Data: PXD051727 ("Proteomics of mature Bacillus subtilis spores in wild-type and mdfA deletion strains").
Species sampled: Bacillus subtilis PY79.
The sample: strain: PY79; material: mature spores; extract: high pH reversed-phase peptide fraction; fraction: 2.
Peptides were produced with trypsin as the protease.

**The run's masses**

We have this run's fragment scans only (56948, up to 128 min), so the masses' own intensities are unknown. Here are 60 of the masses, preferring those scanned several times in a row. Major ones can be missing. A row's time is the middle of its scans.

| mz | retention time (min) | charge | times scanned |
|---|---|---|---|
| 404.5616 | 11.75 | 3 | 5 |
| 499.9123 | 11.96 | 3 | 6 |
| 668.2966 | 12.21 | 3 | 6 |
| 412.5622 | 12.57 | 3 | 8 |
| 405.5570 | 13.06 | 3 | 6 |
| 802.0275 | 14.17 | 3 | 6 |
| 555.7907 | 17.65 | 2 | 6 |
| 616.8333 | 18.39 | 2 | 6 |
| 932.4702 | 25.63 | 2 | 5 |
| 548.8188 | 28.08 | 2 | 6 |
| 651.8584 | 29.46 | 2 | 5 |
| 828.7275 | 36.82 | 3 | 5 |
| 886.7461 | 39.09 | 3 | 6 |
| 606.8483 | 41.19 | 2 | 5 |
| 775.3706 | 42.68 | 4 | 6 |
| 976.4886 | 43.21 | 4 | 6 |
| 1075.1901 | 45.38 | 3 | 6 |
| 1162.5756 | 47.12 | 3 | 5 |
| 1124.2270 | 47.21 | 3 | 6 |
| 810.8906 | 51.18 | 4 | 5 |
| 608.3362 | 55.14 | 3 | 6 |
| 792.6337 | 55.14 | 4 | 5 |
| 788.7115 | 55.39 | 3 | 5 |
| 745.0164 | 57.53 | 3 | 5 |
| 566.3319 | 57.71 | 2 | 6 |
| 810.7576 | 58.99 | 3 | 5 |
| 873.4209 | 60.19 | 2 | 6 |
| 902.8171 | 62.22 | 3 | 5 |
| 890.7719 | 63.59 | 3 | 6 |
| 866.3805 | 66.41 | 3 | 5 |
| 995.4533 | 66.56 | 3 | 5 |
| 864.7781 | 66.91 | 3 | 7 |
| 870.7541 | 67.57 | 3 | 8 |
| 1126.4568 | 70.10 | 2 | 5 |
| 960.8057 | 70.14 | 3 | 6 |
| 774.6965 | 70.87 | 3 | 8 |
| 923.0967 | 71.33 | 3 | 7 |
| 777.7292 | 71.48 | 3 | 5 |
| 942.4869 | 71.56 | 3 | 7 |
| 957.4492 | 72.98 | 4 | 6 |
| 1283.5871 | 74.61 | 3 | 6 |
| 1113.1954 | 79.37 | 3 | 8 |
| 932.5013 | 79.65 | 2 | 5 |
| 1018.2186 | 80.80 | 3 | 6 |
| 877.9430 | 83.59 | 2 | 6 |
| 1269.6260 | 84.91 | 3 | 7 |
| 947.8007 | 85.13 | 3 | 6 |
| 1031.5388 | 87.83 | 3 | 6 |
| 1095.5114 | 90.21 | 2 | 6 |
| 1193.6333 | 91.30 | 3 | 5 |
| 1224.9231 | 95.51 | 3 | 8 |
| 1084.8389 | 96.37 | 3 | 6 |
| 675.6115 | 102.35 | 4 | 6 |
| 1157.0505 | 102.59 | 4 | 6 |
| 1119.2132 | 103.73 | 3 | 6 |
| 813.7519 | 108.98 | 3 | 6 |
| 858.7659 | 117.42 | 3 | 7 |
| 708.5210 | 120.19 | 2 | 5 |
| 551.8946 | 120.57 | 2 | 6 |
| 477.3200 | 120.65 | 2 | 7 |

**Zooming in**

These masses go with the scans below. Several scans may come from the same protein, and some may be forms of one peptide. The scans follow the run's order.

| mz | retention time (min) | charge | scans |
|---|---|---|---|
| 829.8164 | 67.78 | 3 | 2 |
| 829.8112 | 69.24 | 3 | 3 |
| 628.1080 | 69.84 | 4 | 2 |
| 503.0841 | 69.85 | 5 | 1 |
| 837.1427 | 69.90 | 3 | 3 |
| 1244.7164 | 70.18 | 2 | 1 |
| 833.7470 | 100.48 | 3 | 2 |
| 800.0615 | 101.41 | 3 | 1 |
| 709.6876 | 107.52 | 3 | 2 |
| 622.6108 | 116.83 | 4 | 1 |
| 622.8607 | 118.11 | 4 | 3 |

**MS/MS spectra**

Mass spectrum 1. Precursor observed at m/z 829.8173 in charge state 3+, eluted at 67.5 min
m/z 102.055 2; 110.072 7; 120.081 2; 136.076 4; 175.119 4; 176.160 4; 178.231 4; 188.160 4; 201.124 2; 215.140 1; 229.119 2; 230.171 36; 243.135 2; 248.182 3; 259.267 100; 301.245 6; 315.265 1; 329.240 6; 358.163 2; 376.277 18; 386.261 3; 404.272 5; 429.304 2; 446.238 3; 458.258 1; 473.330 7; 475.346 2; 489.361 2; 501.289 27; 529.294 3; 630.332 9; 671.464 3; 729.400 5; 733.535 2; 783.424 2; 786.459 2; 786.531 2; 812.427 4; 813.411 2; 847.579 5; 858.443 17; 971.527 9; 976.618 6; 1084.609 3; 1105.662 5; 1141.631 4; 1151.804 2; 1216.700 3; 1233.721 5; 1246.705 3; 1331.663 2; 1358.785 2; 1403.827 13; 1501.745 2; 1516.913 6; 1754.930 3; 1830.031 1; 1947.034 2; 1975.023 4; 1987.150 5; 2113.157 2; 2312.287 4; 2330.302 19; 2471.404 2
Best match: [TMT6plex]-VGDEVEIIGLQEENK[TMT6plex]K[TMT6plex]
Est. probability: 99%
What each peak is:
* 102.055 = Imm-E
* 230.171 = whole tag
* 301.245 = a(1)+
* 329.240 = b(1)+
* 358.163 = int. EVE
* 376.277 = y(1)+
* 386.261 = b(2)+
* 501.289 = b(3)+
* 630.332 = b(4)+
* 729.400 = b(5)+
* 733.535 = y(2)+
* 847.579 = y(3)+
* 858.443 = b(6)+
* 971.527 = b(7)+
* 976.618 = y(4)+
* 1084.609 = b(8)+
* 1105.662 = y(5)+
* 1141.631 = b(9)+
* 1216.700 = y(6)-NH3+
* 1233.721 = y(6)+
* 1403.827 = y(8)+
* 1516.913 = y(9)+
* 1987.150 = y(13)+

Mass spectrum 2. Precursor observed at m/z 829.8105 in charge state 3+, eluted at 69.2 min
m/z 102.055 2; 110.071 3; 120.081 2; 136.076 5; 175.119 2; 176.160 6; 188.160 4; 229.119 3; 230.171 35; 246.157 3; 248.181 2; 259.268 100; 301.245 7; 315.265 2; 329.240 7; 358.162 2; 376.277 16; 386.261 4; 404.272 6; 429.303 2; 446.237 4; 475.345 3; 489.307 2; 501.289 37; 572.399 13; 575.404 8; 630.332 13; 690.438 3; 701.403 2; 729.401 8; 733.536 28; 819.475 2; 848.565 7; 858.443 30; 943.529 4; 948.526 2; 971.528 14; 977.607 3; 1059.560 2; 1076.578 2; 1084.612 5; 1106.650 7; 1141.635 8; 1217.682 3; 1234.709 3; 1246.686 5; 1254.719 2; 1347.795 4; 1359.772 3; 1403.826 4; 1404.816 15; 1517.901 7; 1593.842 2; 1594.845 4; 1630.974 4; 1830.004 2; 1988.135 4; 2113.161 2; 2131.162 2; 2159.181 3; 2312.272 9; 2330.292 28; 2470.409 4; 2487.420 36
The same precursor as scan 1, but 2 min later. Recurring here: that scan's b(5)+, b(6)+, b(7)+, b(8)+, b(9)+, y(1)+, y(2)+ and y(8)+.
Best match: [TMT6plex]-VGDEVEIIGLQEENK[TMT6plex]K[TMT6plex]
Est. probability: 99%
What each peak is:
* 102.055 = Imm-E
* 230.171 = whole tag
* 301.245 = a(1)+
* 329.240 = b(1)+
* 358.162 = int. EVE
* 376.277 = y(1)+
* 386.261 = b(2)+
* 501.289 = b(3)+
* 630.332 = b(4)+
* 701.403 = a(5)+
* 729.401 = b(5)+
* 733.536 = y(2)+
* 858.443 = b(6)+
* 943.529 = a(7)+
* 971.528 = b(7)+
* 1084.612 = b(8)+
* 1141.635 = b(9)+
* 1254.719 = b(10)+
* 1403.826 = y(8)+
* 2487.420 = parent+

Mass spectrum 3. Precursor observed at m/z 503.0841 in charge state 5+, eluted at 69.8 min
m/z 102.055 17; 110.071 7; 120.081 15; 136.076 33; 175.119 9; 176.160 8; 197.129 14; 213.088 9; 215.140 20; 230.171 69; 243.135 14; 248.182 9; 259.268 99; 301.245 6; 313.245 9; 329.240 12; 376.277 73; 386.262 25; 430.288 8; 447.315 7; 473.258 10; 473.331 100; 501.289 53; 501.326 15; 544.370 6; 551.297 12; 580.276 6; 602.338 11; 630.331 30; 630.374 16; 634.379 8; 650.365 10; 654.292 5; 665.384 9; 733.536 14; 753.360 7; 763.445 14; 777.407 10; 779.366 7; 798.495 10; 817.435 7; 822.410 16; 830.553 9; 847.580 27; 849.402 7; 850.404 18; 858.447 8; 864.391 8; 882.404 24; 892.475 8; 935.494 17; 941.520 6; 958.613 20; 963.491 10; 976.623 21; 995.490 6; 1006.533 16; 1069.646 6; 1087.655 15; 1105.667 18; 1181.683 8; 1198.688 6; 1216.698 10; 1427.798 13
Compared with scan 1, the neutral mass is about 23.95 Da heavier. Recurring here: that scan's b(2)+, b(3)+, b(4)+, y(1)+, y(2)+, y(3)+, y(4)+ and y(5)+. Shifted by that mass: that scan's b(6)+ to 882.404, b(7)+ to 995.490.
Best match: [TMT6plex]-VGDEVEIIGLQEENK[TMT6plex]K[TMT6plex] with an aluminium ion in place of three protons (+23.958 Da); the site is not settled
Est. probability: 90%
What each peak is:
* 102.055 = Imm-E
* 230.171 = whole tag
* 301.245 = a(1)+
* 329.240 = b(1)+
* 376.277 = y(1)+
* 386.262 = b(2)+
* 501.289 = b(3)+
* 602.338 = a(4)+
* 630.331 = b(4)+
* 733.536 = y(2)+
* 830.553 = y(3)-NH3+
* 847.580 = y(3)+
* 864.391 = b(6)-H2O+
* 882.404 = b(6)+
* 958.613 = y(4)-H2O+
* 976.623 = y(4)+
* 995.490 = b(7)+
* 1087.655 = y(5)-H2O+
* 1105.667 = y(5)+
* 1216.698 = y(6)-NH3+

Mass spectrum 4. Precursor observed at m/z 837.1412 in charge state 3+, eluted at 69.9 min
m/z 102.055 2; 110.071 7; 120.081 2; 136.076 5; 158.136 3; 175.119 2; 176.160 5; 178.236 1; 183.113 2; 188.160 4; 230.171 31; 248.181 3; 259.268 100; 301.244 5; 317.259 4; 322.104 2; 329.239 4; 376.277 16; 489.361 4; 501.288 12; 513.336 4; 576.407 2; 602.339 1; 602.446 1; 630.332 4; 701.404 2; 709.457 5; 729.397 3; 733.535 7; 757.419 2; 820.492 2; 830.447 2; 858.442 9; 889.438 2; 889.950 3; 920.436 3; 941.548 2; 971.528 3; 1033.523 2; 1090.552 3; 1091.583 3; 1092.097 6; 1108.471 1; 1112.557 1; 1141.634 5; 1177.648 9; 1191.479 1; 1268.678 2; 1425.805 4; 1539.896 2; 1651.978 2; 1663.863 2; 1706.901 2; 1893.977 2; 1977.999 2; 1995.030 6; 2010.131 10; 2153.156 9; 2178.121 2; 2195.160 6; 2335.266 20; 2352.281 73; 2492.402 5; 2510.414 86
Best match: [TMT6plex]-VGDEVEIIGLQEENK[TMT6plex]K[TMT6plex] + a sodium ion in place of a proton (+21.982 Da) (site open)
Est. probability: 40%
What each peak is:
* 102.055 = Imm-E
* 230.171 = whole tag
* 301.244 = a(1)+
* 329.239 = b(1)+
* 376.277 = y(1)+
* 501.288 = b(3)+
* 602.339 = a(4)+
* 630.332 = b(4)+
* 701.404 = a(5)+
* 729.397 = b(5)+
* 733.535 = y(2)+
* 830.447 = a(6)+
* 858.442 = b(6)+
* 971.528 = b(7)+
* 1141.634 = b(9)+
* 1425.805 = y(8)+
* 1651.978 = y(10)+

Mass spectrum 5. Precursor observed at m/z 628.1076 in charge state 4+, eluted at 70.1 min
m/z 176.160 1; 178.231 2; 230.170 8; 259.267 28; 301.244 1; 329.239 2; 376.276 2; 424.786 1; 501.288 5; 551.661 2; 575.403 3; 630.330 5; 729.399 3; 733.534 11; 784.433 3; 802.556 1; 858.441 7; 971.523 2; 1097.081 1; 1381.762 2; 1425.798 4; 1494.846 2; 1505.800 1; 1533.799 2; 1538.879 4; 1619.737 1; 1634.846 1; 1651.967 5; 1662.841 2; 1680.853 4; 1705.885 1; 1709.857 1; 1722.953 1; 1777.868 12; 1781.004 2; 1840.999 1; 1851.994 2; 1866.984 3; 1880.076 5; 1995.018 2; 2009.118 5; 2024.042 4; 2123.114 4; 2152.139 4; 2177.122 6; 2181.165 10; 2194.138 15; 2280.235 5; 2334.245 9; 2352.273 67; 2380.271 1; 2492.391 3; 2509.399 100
Against scan 1, this peptide measures about 21.97 Da heavier. The peaks in common include that scan's b(1)+, b(3)+, b(4)+, b(5)+, b(6)+, b(7)+, y(1)+ and y(2)+. Shifted by that mass: that scan's y(8)+ to 1425.798, y(9)+ to 1538.879, y(13)+ to 2009.118.
Best match: [TMT6plex]-VGDEVEIIGLQEENK[TMT6plex]K[TMT6plex] and a sodium ion in place of a proton (+21.982 Da), position not fixed by the fragments
Est. probability: 90%
What each peak is:
* 230.170 = whole tag
* 301.244 = a(1)+
* 329.239 = b(1)+
* 376.276 = y(1)+
* 501.288 = b(3)+
* 630.330 = b(4)+
* 729.399 = b(5)+
* 733.534 = y(2)+
* 858.441 = b(6)+
* 971.523 = b(7)+
* 1425.798 = y(8)+
* 1505.800 = a(12)+
* 1533.799 = b(12)+
* 1538.879 = y(9)+
* 1634.846 = a(13)+
* 1651.967 = y(10)+
* 1662.841 = b(13)+
* 1781.004 = y(11)+
* 1880.076 = y(12)+
* 2009.118 = y(13)+
* 2181.165 = y(15)+
* 2509.399 = parent+

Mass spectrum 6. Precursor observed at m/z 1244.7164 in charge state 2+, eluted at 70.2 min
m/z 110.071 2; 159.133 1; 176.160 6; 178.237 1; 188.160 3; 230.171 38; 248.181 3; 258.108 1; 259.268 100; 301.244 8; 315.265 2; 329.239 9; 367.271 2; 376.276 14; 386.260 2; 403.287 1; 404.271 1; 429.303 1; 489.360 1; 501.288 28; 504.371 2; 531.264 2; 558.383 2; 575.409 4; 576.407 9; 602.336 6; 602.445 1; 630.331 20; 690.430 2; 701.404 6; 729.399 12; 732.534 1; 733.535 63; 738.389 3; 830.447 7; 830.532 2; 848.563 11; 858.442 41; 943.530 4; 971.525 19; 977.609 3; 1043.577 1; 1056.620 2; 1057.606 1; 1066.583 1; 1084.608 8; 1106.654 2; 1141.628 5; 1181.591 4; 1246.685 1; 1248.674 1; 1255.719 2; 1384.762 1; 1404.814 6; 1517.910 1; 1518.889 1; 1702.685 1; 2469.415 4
Against scan 1, this peptide measures about 0.99 Da heavier. Shared peaks include that scan's b(4)+, b(5)+, b(6)+, b(7)+, b(8)+, b(9)+, y(1)+ and y(2)+. Shifted by that mass: scan 1's y(3)+ to 848.563, y(4)+ to 977.609, y(5)+ to 1106.654, y(8)+ to 1404.814, y(9)+ to 1517.910.
Best match: [TMT6plex]-VGDEVEIIGLQEEN[Deamidated]K[TMT6plex]K[TMT6plex]
Est. probability: 99%
What each peak is:
* 230.171 = whole tag
* 258.108 = int. QE
* 301.244 = a(1)+
* 329.239 = b(1)+
* 376.276 = y(1)+
* 386.260 = b(2)+
* 501.288 = b(3)+
* 602.336 = a(4)+
* 630.331 = b(4)+
* 701.404 = a(5)+
* 729.399 = b(5)+
* 733.535 = y(2)+
* 830.447 = a(6)+
* 848.563 = y(3)+
* 858.442 = b(6)+
* 943.530 = a(7)+
* 971.525 = b(7)+
* 977.609 = y(4)+
* 1043.577 = y(14)-NH3++
* 1056.620 = a(8)+
* 1084.608 = b(8)+
* 1106.654 = y(5)+
* 1141.628 = b(9)+
* 1404.814 = y(8)+
* 1517.910 = y(9)+

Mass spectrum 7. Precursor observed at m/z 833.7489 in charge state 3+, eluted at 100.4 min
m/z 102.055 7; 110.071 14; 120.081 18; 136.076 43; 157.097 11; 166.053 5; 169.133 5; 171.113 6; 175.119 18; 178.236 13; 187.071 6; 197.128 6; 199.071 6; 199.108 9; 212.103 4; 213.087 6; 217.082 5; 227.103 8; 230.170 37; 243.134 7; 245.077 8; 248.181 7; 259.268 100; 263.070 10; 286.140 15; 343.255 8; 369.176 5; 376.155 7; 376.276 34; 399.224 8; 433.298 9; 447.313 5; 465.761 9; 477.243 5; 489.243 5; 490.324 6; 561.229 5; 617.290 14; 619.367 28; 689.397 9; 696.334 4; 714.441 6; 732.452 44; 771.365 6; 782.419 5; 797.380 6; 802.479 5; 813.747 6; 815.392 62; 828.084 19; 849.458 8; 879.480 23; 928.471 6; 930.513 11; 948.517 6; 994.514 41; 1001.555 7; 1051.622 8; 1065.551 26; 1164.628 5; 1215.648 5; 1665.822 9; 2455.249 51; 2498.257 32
Best match: [TMT6plex]-IFELM[Oxidation]DAVDEYIPTPERDT
Est. probability: 99%
What each peak is:
* 102.055 = y(1)-H2O+
* 120.081 = Imm-F
* 136.076 = Imm-Y
* 217.082 = y(2)-H2O+
* 230.170 = whole tag
* 286.140 = int. DAV
* 343.255 = b(1)+
* 376.155 = int. LM[Oxidation]D
* 490.324 = b(2)+
* 617.290 = y(5)+
* 619.367 = b(3)+
* 696.334 = int. PTPERD
* 714.441 = b(4)-H2O+
* 732.452 = b(4)+
* 797.380 = y(7)-H2O+
* 815.392 = y(7)+
* 879.480 = b(5)+
* 928.471 = y(8)+
* 930.513 = b(6)-CH4SO+
* 994.514 = b(6)+
* 1001.555 = b(7)-CH4SO+
* 1065.551 = b(7)+
* 1164.628 = b(8)+
* 1215.648 = b(9)-CH4SO+

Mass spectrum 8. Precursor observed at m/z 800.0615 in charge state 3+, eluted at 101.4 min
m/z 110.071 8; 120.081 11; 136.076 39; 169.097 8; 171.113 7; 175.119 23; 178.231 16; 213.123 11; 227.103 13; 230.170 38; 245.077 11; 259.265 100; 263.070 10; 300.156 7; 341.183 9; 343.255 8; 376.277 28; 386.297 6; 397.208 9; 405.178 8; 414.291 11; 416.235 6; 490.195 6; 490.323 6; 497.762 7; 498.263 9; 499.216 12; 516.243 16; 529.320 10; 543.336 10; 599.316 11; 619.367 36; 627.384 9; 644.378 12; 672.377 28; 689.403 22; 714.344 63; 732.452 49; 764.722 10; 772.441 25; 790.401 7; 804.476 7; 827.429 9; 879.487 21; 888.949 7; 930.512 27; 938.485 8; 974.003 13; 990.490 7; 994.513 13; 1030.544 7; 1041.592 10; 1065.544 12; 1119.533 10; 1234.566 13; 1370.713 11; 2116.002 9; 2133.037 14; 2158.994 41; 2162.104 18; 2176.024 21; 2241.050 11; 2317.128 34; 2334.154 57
Against scan 7, this peptide measures about 101.06 Da lighter. Shared peaks include scan 7's b(1)+, b(2)+, b(3)+, b(4)+, b(5)+, b(6)+ and b(7)+. Moved by the same mass: scan 7's y(7)+ to 714.344 (y(6)+ here).
Best match: [TMT6plex]-IFELM[Oxidation]DAVDEYIPTPERD
Est. probability: 99%
What each peak is:
* 120.081 = Imm-F
* 136.076 = Imm-Y
* 230.170 = whole tag
* 343.255 = b(1)+
* 490.323 = b(2)+
* 499.216 = y(4)-NH3+
* 516.243 = y(4)+
* 619.367 = b(3)+
* 714.344 = y(6)+
* 732.452 = b(4)+
* 827.429 = y(7)+
* 879.487 = b(5)+
* 930.512 = b(6)-CH4SO+
* 990.490 = y(8)+
* 994.513 = b(6)+
* 1065.544 = b(7)+
* 1119.533 = y(9)+
* 1234.566 = y(10)+

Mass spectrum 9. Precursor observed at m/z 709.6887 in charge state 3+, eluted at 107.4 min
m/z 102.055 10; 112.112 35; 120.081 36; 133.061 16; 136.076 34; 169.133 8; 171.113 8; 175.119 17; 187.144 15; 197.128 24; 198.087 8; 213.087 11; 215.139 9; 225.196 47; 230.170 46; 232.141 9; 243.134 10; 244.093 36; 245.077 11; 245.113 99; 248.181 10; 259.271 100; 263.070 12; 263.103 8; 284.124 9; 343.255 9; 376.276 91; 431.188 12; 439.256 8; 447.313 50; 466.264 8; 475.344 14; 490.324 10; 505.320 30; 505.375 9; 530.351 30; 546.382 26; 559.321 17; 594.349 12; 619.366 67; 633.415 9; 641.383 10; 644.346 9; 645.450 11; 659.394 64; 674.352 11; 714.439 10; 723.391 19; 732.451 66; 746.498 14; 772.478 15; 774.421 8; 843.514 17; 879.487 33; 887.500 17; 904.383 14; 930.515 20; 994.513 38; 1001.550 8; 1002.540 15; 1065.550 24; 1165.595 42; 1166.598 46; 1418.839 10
Against scan 8, this peptide measures about 271.12 Da lighter. The peaks in common include that scan's b(1)+, b(2)+, b(3)+, b(4)+, b(5)+, b(6)+ and b(7)+.
Best match: [TMT6plex]-IFELM[Oxidation]DAVDEYIPTPE
Est. probability: 99%
What each peak is:
* 102.055 = Imm-E
* 120.081 = Imm-F
* 136.076 = Imm-Y
* 230.170 = whole tag
* 245.113 = y(2)+
* 343.255 = b(1)+
* 490.324 = b(2)+
* 619.366 = b(3)+
* 714.439 = b(4)-H2O+
* 732.451 = b(4)+
* 879.487 = b(5)+
* 930.515 = b(6)-CH4SO+
* 994.513 = b(6)+
* 1001.550 = b(7)-CH4SO+
* 1065.550 = b(7)+

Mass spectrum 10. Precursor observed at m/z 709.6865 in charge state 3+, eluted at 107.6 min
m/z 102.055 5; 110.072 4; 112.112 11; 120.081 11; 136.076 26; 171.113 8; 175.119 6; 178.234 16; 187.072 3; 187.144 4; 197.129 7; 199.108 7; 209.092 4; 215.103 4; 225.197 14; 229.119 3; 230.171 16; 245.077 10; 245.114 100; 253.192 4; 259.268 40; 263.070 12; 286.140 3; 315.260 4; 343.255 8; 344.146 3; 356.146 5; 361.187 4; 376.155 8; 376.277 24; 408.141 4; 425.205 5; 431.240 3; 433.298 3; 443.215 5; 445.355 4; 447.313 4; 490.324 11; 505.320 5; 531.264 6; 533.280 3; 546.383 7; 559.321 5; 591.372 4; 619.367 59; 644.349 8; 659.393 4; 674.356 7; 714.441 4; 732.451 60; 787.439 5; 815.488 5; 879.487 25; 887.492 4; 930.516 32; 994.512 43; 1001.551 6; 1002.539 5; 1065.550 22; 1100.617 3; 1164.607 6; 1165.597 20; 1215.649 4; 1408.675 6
Same precursor as scan 9 and at about the same time. Shared peaks include scan 9's b(1)+, b(2)+, b(3)+, b(4)+, b(5)+, b(6)+, b(7)+ and y(2)+.
Best match: [TMT6plex]-IFELM[Oxidation]DAVDEYIPTPE
Est. probability: 99%
What each peak is:
* 102.055 = Imm-E
* 120.081 = Imm-F
* 136.076 = Imm-Y
* 171.113 = int. AV
* 187.072 = int. DA
* 199.108 = int. PT
* 215.103 = int. VD
* 230.171 = whole tag
* 245.077 = int. DE
* 245.114 = y(2)+
* 263.070 = int. M[Oxidation]D
* 286.140 = int. DAV
* 315.260 = a(1)+
* 343.255 = b(1)+
* 344.146 = int. VDE
* 376.155 = int. LM[Oxidation]D
* 408.141 = int. DEY
* 425.205 = y(4)-H2O+
* 443.215 = y(4)+
* 490.324 = b(2)+
* 591.372 = a(3)+
* 619.367 = b(3)+
* 714.441 = b(4)-H2O+
* 732.451 = b(4)+
* 815.488 = b(5)-CH4SO+
* 879.487 = b(5)+
* 930.516 = b(6)-CH4SO+
* 994.512 = b(6)+
* 1001.551 = b(7)-CH4SO+
* 1065.550 = b(7)+
* 1100.617 = b(8)-CH4SO+
* 1215.649 = b(9)-CH4SO+

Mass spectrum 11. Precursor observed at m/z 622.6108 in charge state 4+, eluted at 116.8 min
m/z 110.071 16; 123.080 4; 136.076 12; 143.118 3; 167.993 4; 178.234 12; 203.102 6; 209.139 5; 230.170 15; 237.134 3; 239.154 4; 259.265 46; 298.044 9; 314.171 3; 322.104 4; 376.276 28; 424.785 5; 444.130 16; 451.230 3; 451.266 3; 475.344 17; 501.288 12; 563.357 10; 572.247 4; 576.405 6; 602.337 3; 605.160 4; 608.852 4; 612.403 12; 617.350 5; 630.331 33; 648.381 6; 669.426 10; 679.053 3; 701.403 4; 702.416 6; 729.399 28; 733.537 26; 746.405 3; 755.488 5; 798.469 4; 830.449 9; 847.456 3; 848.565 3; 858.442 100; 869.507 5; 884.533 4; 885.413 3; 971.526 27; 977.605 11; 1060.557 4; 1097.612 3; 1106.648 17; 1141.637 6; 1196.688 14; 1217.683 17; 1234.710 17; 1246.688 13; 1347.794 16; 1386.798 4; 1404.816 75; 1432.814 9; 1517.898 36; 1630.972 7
Same neutral mass as scan 2, at another charge, but 48 min later. Shared peaks include scan 2's b(3)+, b(4)+, b(5)+, b(6)+, b(7)+, b(9)+, y(1)+ and y(2)+.
Best match: [TMT6plex]-VGDEVEIIGLQEENK[TMT6plex]K[TMT6plex]
Est. probability: 99%
What each peak is:
* 230.170 = whole tag
* 376.276 = y(1)+
* 501.288 = b(3)+
* 602.337 = a(4)+
* 608.852 = y(6)-NH3++
* 630.331 = b(4)+
* 701.403 = y(14)+++
* 702.416 = y(8)++
* 729.399 = b(5)+
* 733.537 = y(2)+
* 830.449 = a(6)+
* 858.442 = b(6)+
* 971.526 = b(7)+
* 1141.637 = b(9)+
* 1386.798 = y(8)-NH3+

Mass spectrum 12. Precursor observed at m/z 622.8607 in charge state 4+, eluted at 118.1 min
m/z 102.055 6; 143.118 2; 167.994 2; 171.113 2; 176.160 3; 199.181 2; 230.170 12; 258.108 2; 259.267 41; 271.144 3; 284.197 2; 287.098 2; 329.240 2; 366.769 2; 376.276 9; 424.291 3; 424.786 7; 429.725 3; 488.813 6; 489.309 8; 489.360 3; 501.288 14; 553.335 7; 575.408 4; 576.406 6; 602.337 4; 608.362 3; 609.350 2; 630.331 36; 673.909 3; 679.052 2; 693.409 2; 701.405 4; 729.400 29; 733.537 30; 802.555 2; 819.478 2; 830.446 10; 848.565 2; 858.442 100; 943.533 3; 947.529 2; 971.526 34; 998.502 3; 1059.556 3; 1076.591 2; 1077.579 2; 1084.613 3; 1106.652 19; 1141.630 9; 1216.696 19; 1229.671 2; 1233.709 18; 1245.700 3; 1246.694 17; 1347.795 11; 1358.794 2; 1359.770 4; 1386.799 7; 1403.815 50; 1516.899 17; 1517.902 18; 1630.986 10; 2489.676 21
The same neutral mass as scan 6, at another charge, but 48 min later. Recurring here: scan 6's b(7)+, b(8)+, b(9)+, y(1)+, y(2)+, y(3)+, y(5)+ and y(9)+.
Best match: [TMT6plex]-VGDEVEIIGLQEEN[Deamidated]K[TMT6plex]K[TMT6plex]
Est. probability: 95%
What each peak is:
* 102.055 = Imm-E
* 143.118 = int. IG-CO
* 171.113 = int. IG
* 230.170 = whole tag
* 258.108 = int. QE
* 284.197 = int. IIG
* 329.240 = b(1)+
* 376.276 = y(1)+
* 424.786 = y(3)++
* 489.309 = y(4)++
* 501.288 = b(3)+
* 602.337 = a(4)+
* 609.350 = y(6)-NH3++
* 630.331 = b(4)+
* 701.405 = a(5)+
* 729.400 = b(5)+
* 733.537 = y(2)+
* 830.446 = a(6)+
* 848.565 = y(3)+
* 858.442 = b(6)+
* 943.533 = a(7)+
* 971.526 = b(7)+
* 1084.613 = b(8)+
* 1106.652 = y(5)+
* 1141.630 = b(9)+
* 1216.696 = y(6)-H2O+
* 1347.795 = y(7)+
* 1386.799 = y(8)-H2O+
* 1517.902 = y(9)+
* 1630.986 = y(10)+

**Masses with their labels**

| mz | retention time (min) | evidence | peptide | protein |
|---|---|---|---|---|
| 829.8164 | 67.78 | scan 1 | [TMT6plex]-VGDEVEIIGLQEENK[TMT6plex]K[TMT6plex] | tuf |
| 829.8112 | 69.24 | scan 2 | [TMT6plex]-VGDEVEIIGLQEENK[TMT6plex]K[TMT6plex] | tuf |
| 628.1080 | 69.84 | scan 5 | [TMT6plex]-VGDEVEIIGLQEENK[TMT6plex]K[TMT6plex] and a sodium ion in place of a proton (+21.982 Da), position not fixed by the fragments | tuf |
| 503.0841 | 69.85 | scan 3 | [TMT6plex]-VGDEVEIIGLQEENK[TMT6plex]K[TMT6plex], carrying an aluminium ion in place of three protons (+23.958 Da) at an undetermined site | tuf |
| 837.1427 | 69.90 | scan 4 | [TMT6plex]-VGDEVEIIGLQEENK[TMT6plex]K[TMT6plex] + a sodium ion in place of a proton (+21.982 Da) (site open) (only a guess) | tuf, if the peptide is right |
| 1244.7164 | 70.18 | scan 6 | [TMT6plex]-VGDEVEIIGLQEEN[Deamidated]K[TMT6plex]K[TMT6plex] | tuf |
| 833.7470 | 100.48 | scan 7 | [TMT6plex]-IFELM[Oxidation]DAVDEYIPTPERDT | tuf |
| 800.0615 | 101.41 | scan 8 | [TMT6plex]-IFELM[Oxidation]DAVDEYIPTPERD | tuf |
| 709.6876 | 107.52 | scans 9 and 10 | [TMT6plex]-IFELM[Oxidation]DAVDEYIPTPE | tuf |
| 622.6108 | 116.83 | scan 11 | [TMT6plex]-VGDEVEIIGLQEENK[TMT6plex]K[TMT6plex] | tuf |
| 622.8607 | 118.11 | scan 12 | [TMT6plex]-VGDEVEIIGLQEEN[Deamidated]K[TMT6plex]K[TMT6plex] | tuf |

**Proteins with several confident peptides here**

- Scans 1, 2, 3, 5, 6, 7, 8, 9, 10, 11 and 12: 4 peptides of Elongation factor Tu (tuf, P33166). These scans cover residues 190-208 and 240-255 of its 396 residues. Scan 4 may belong here too.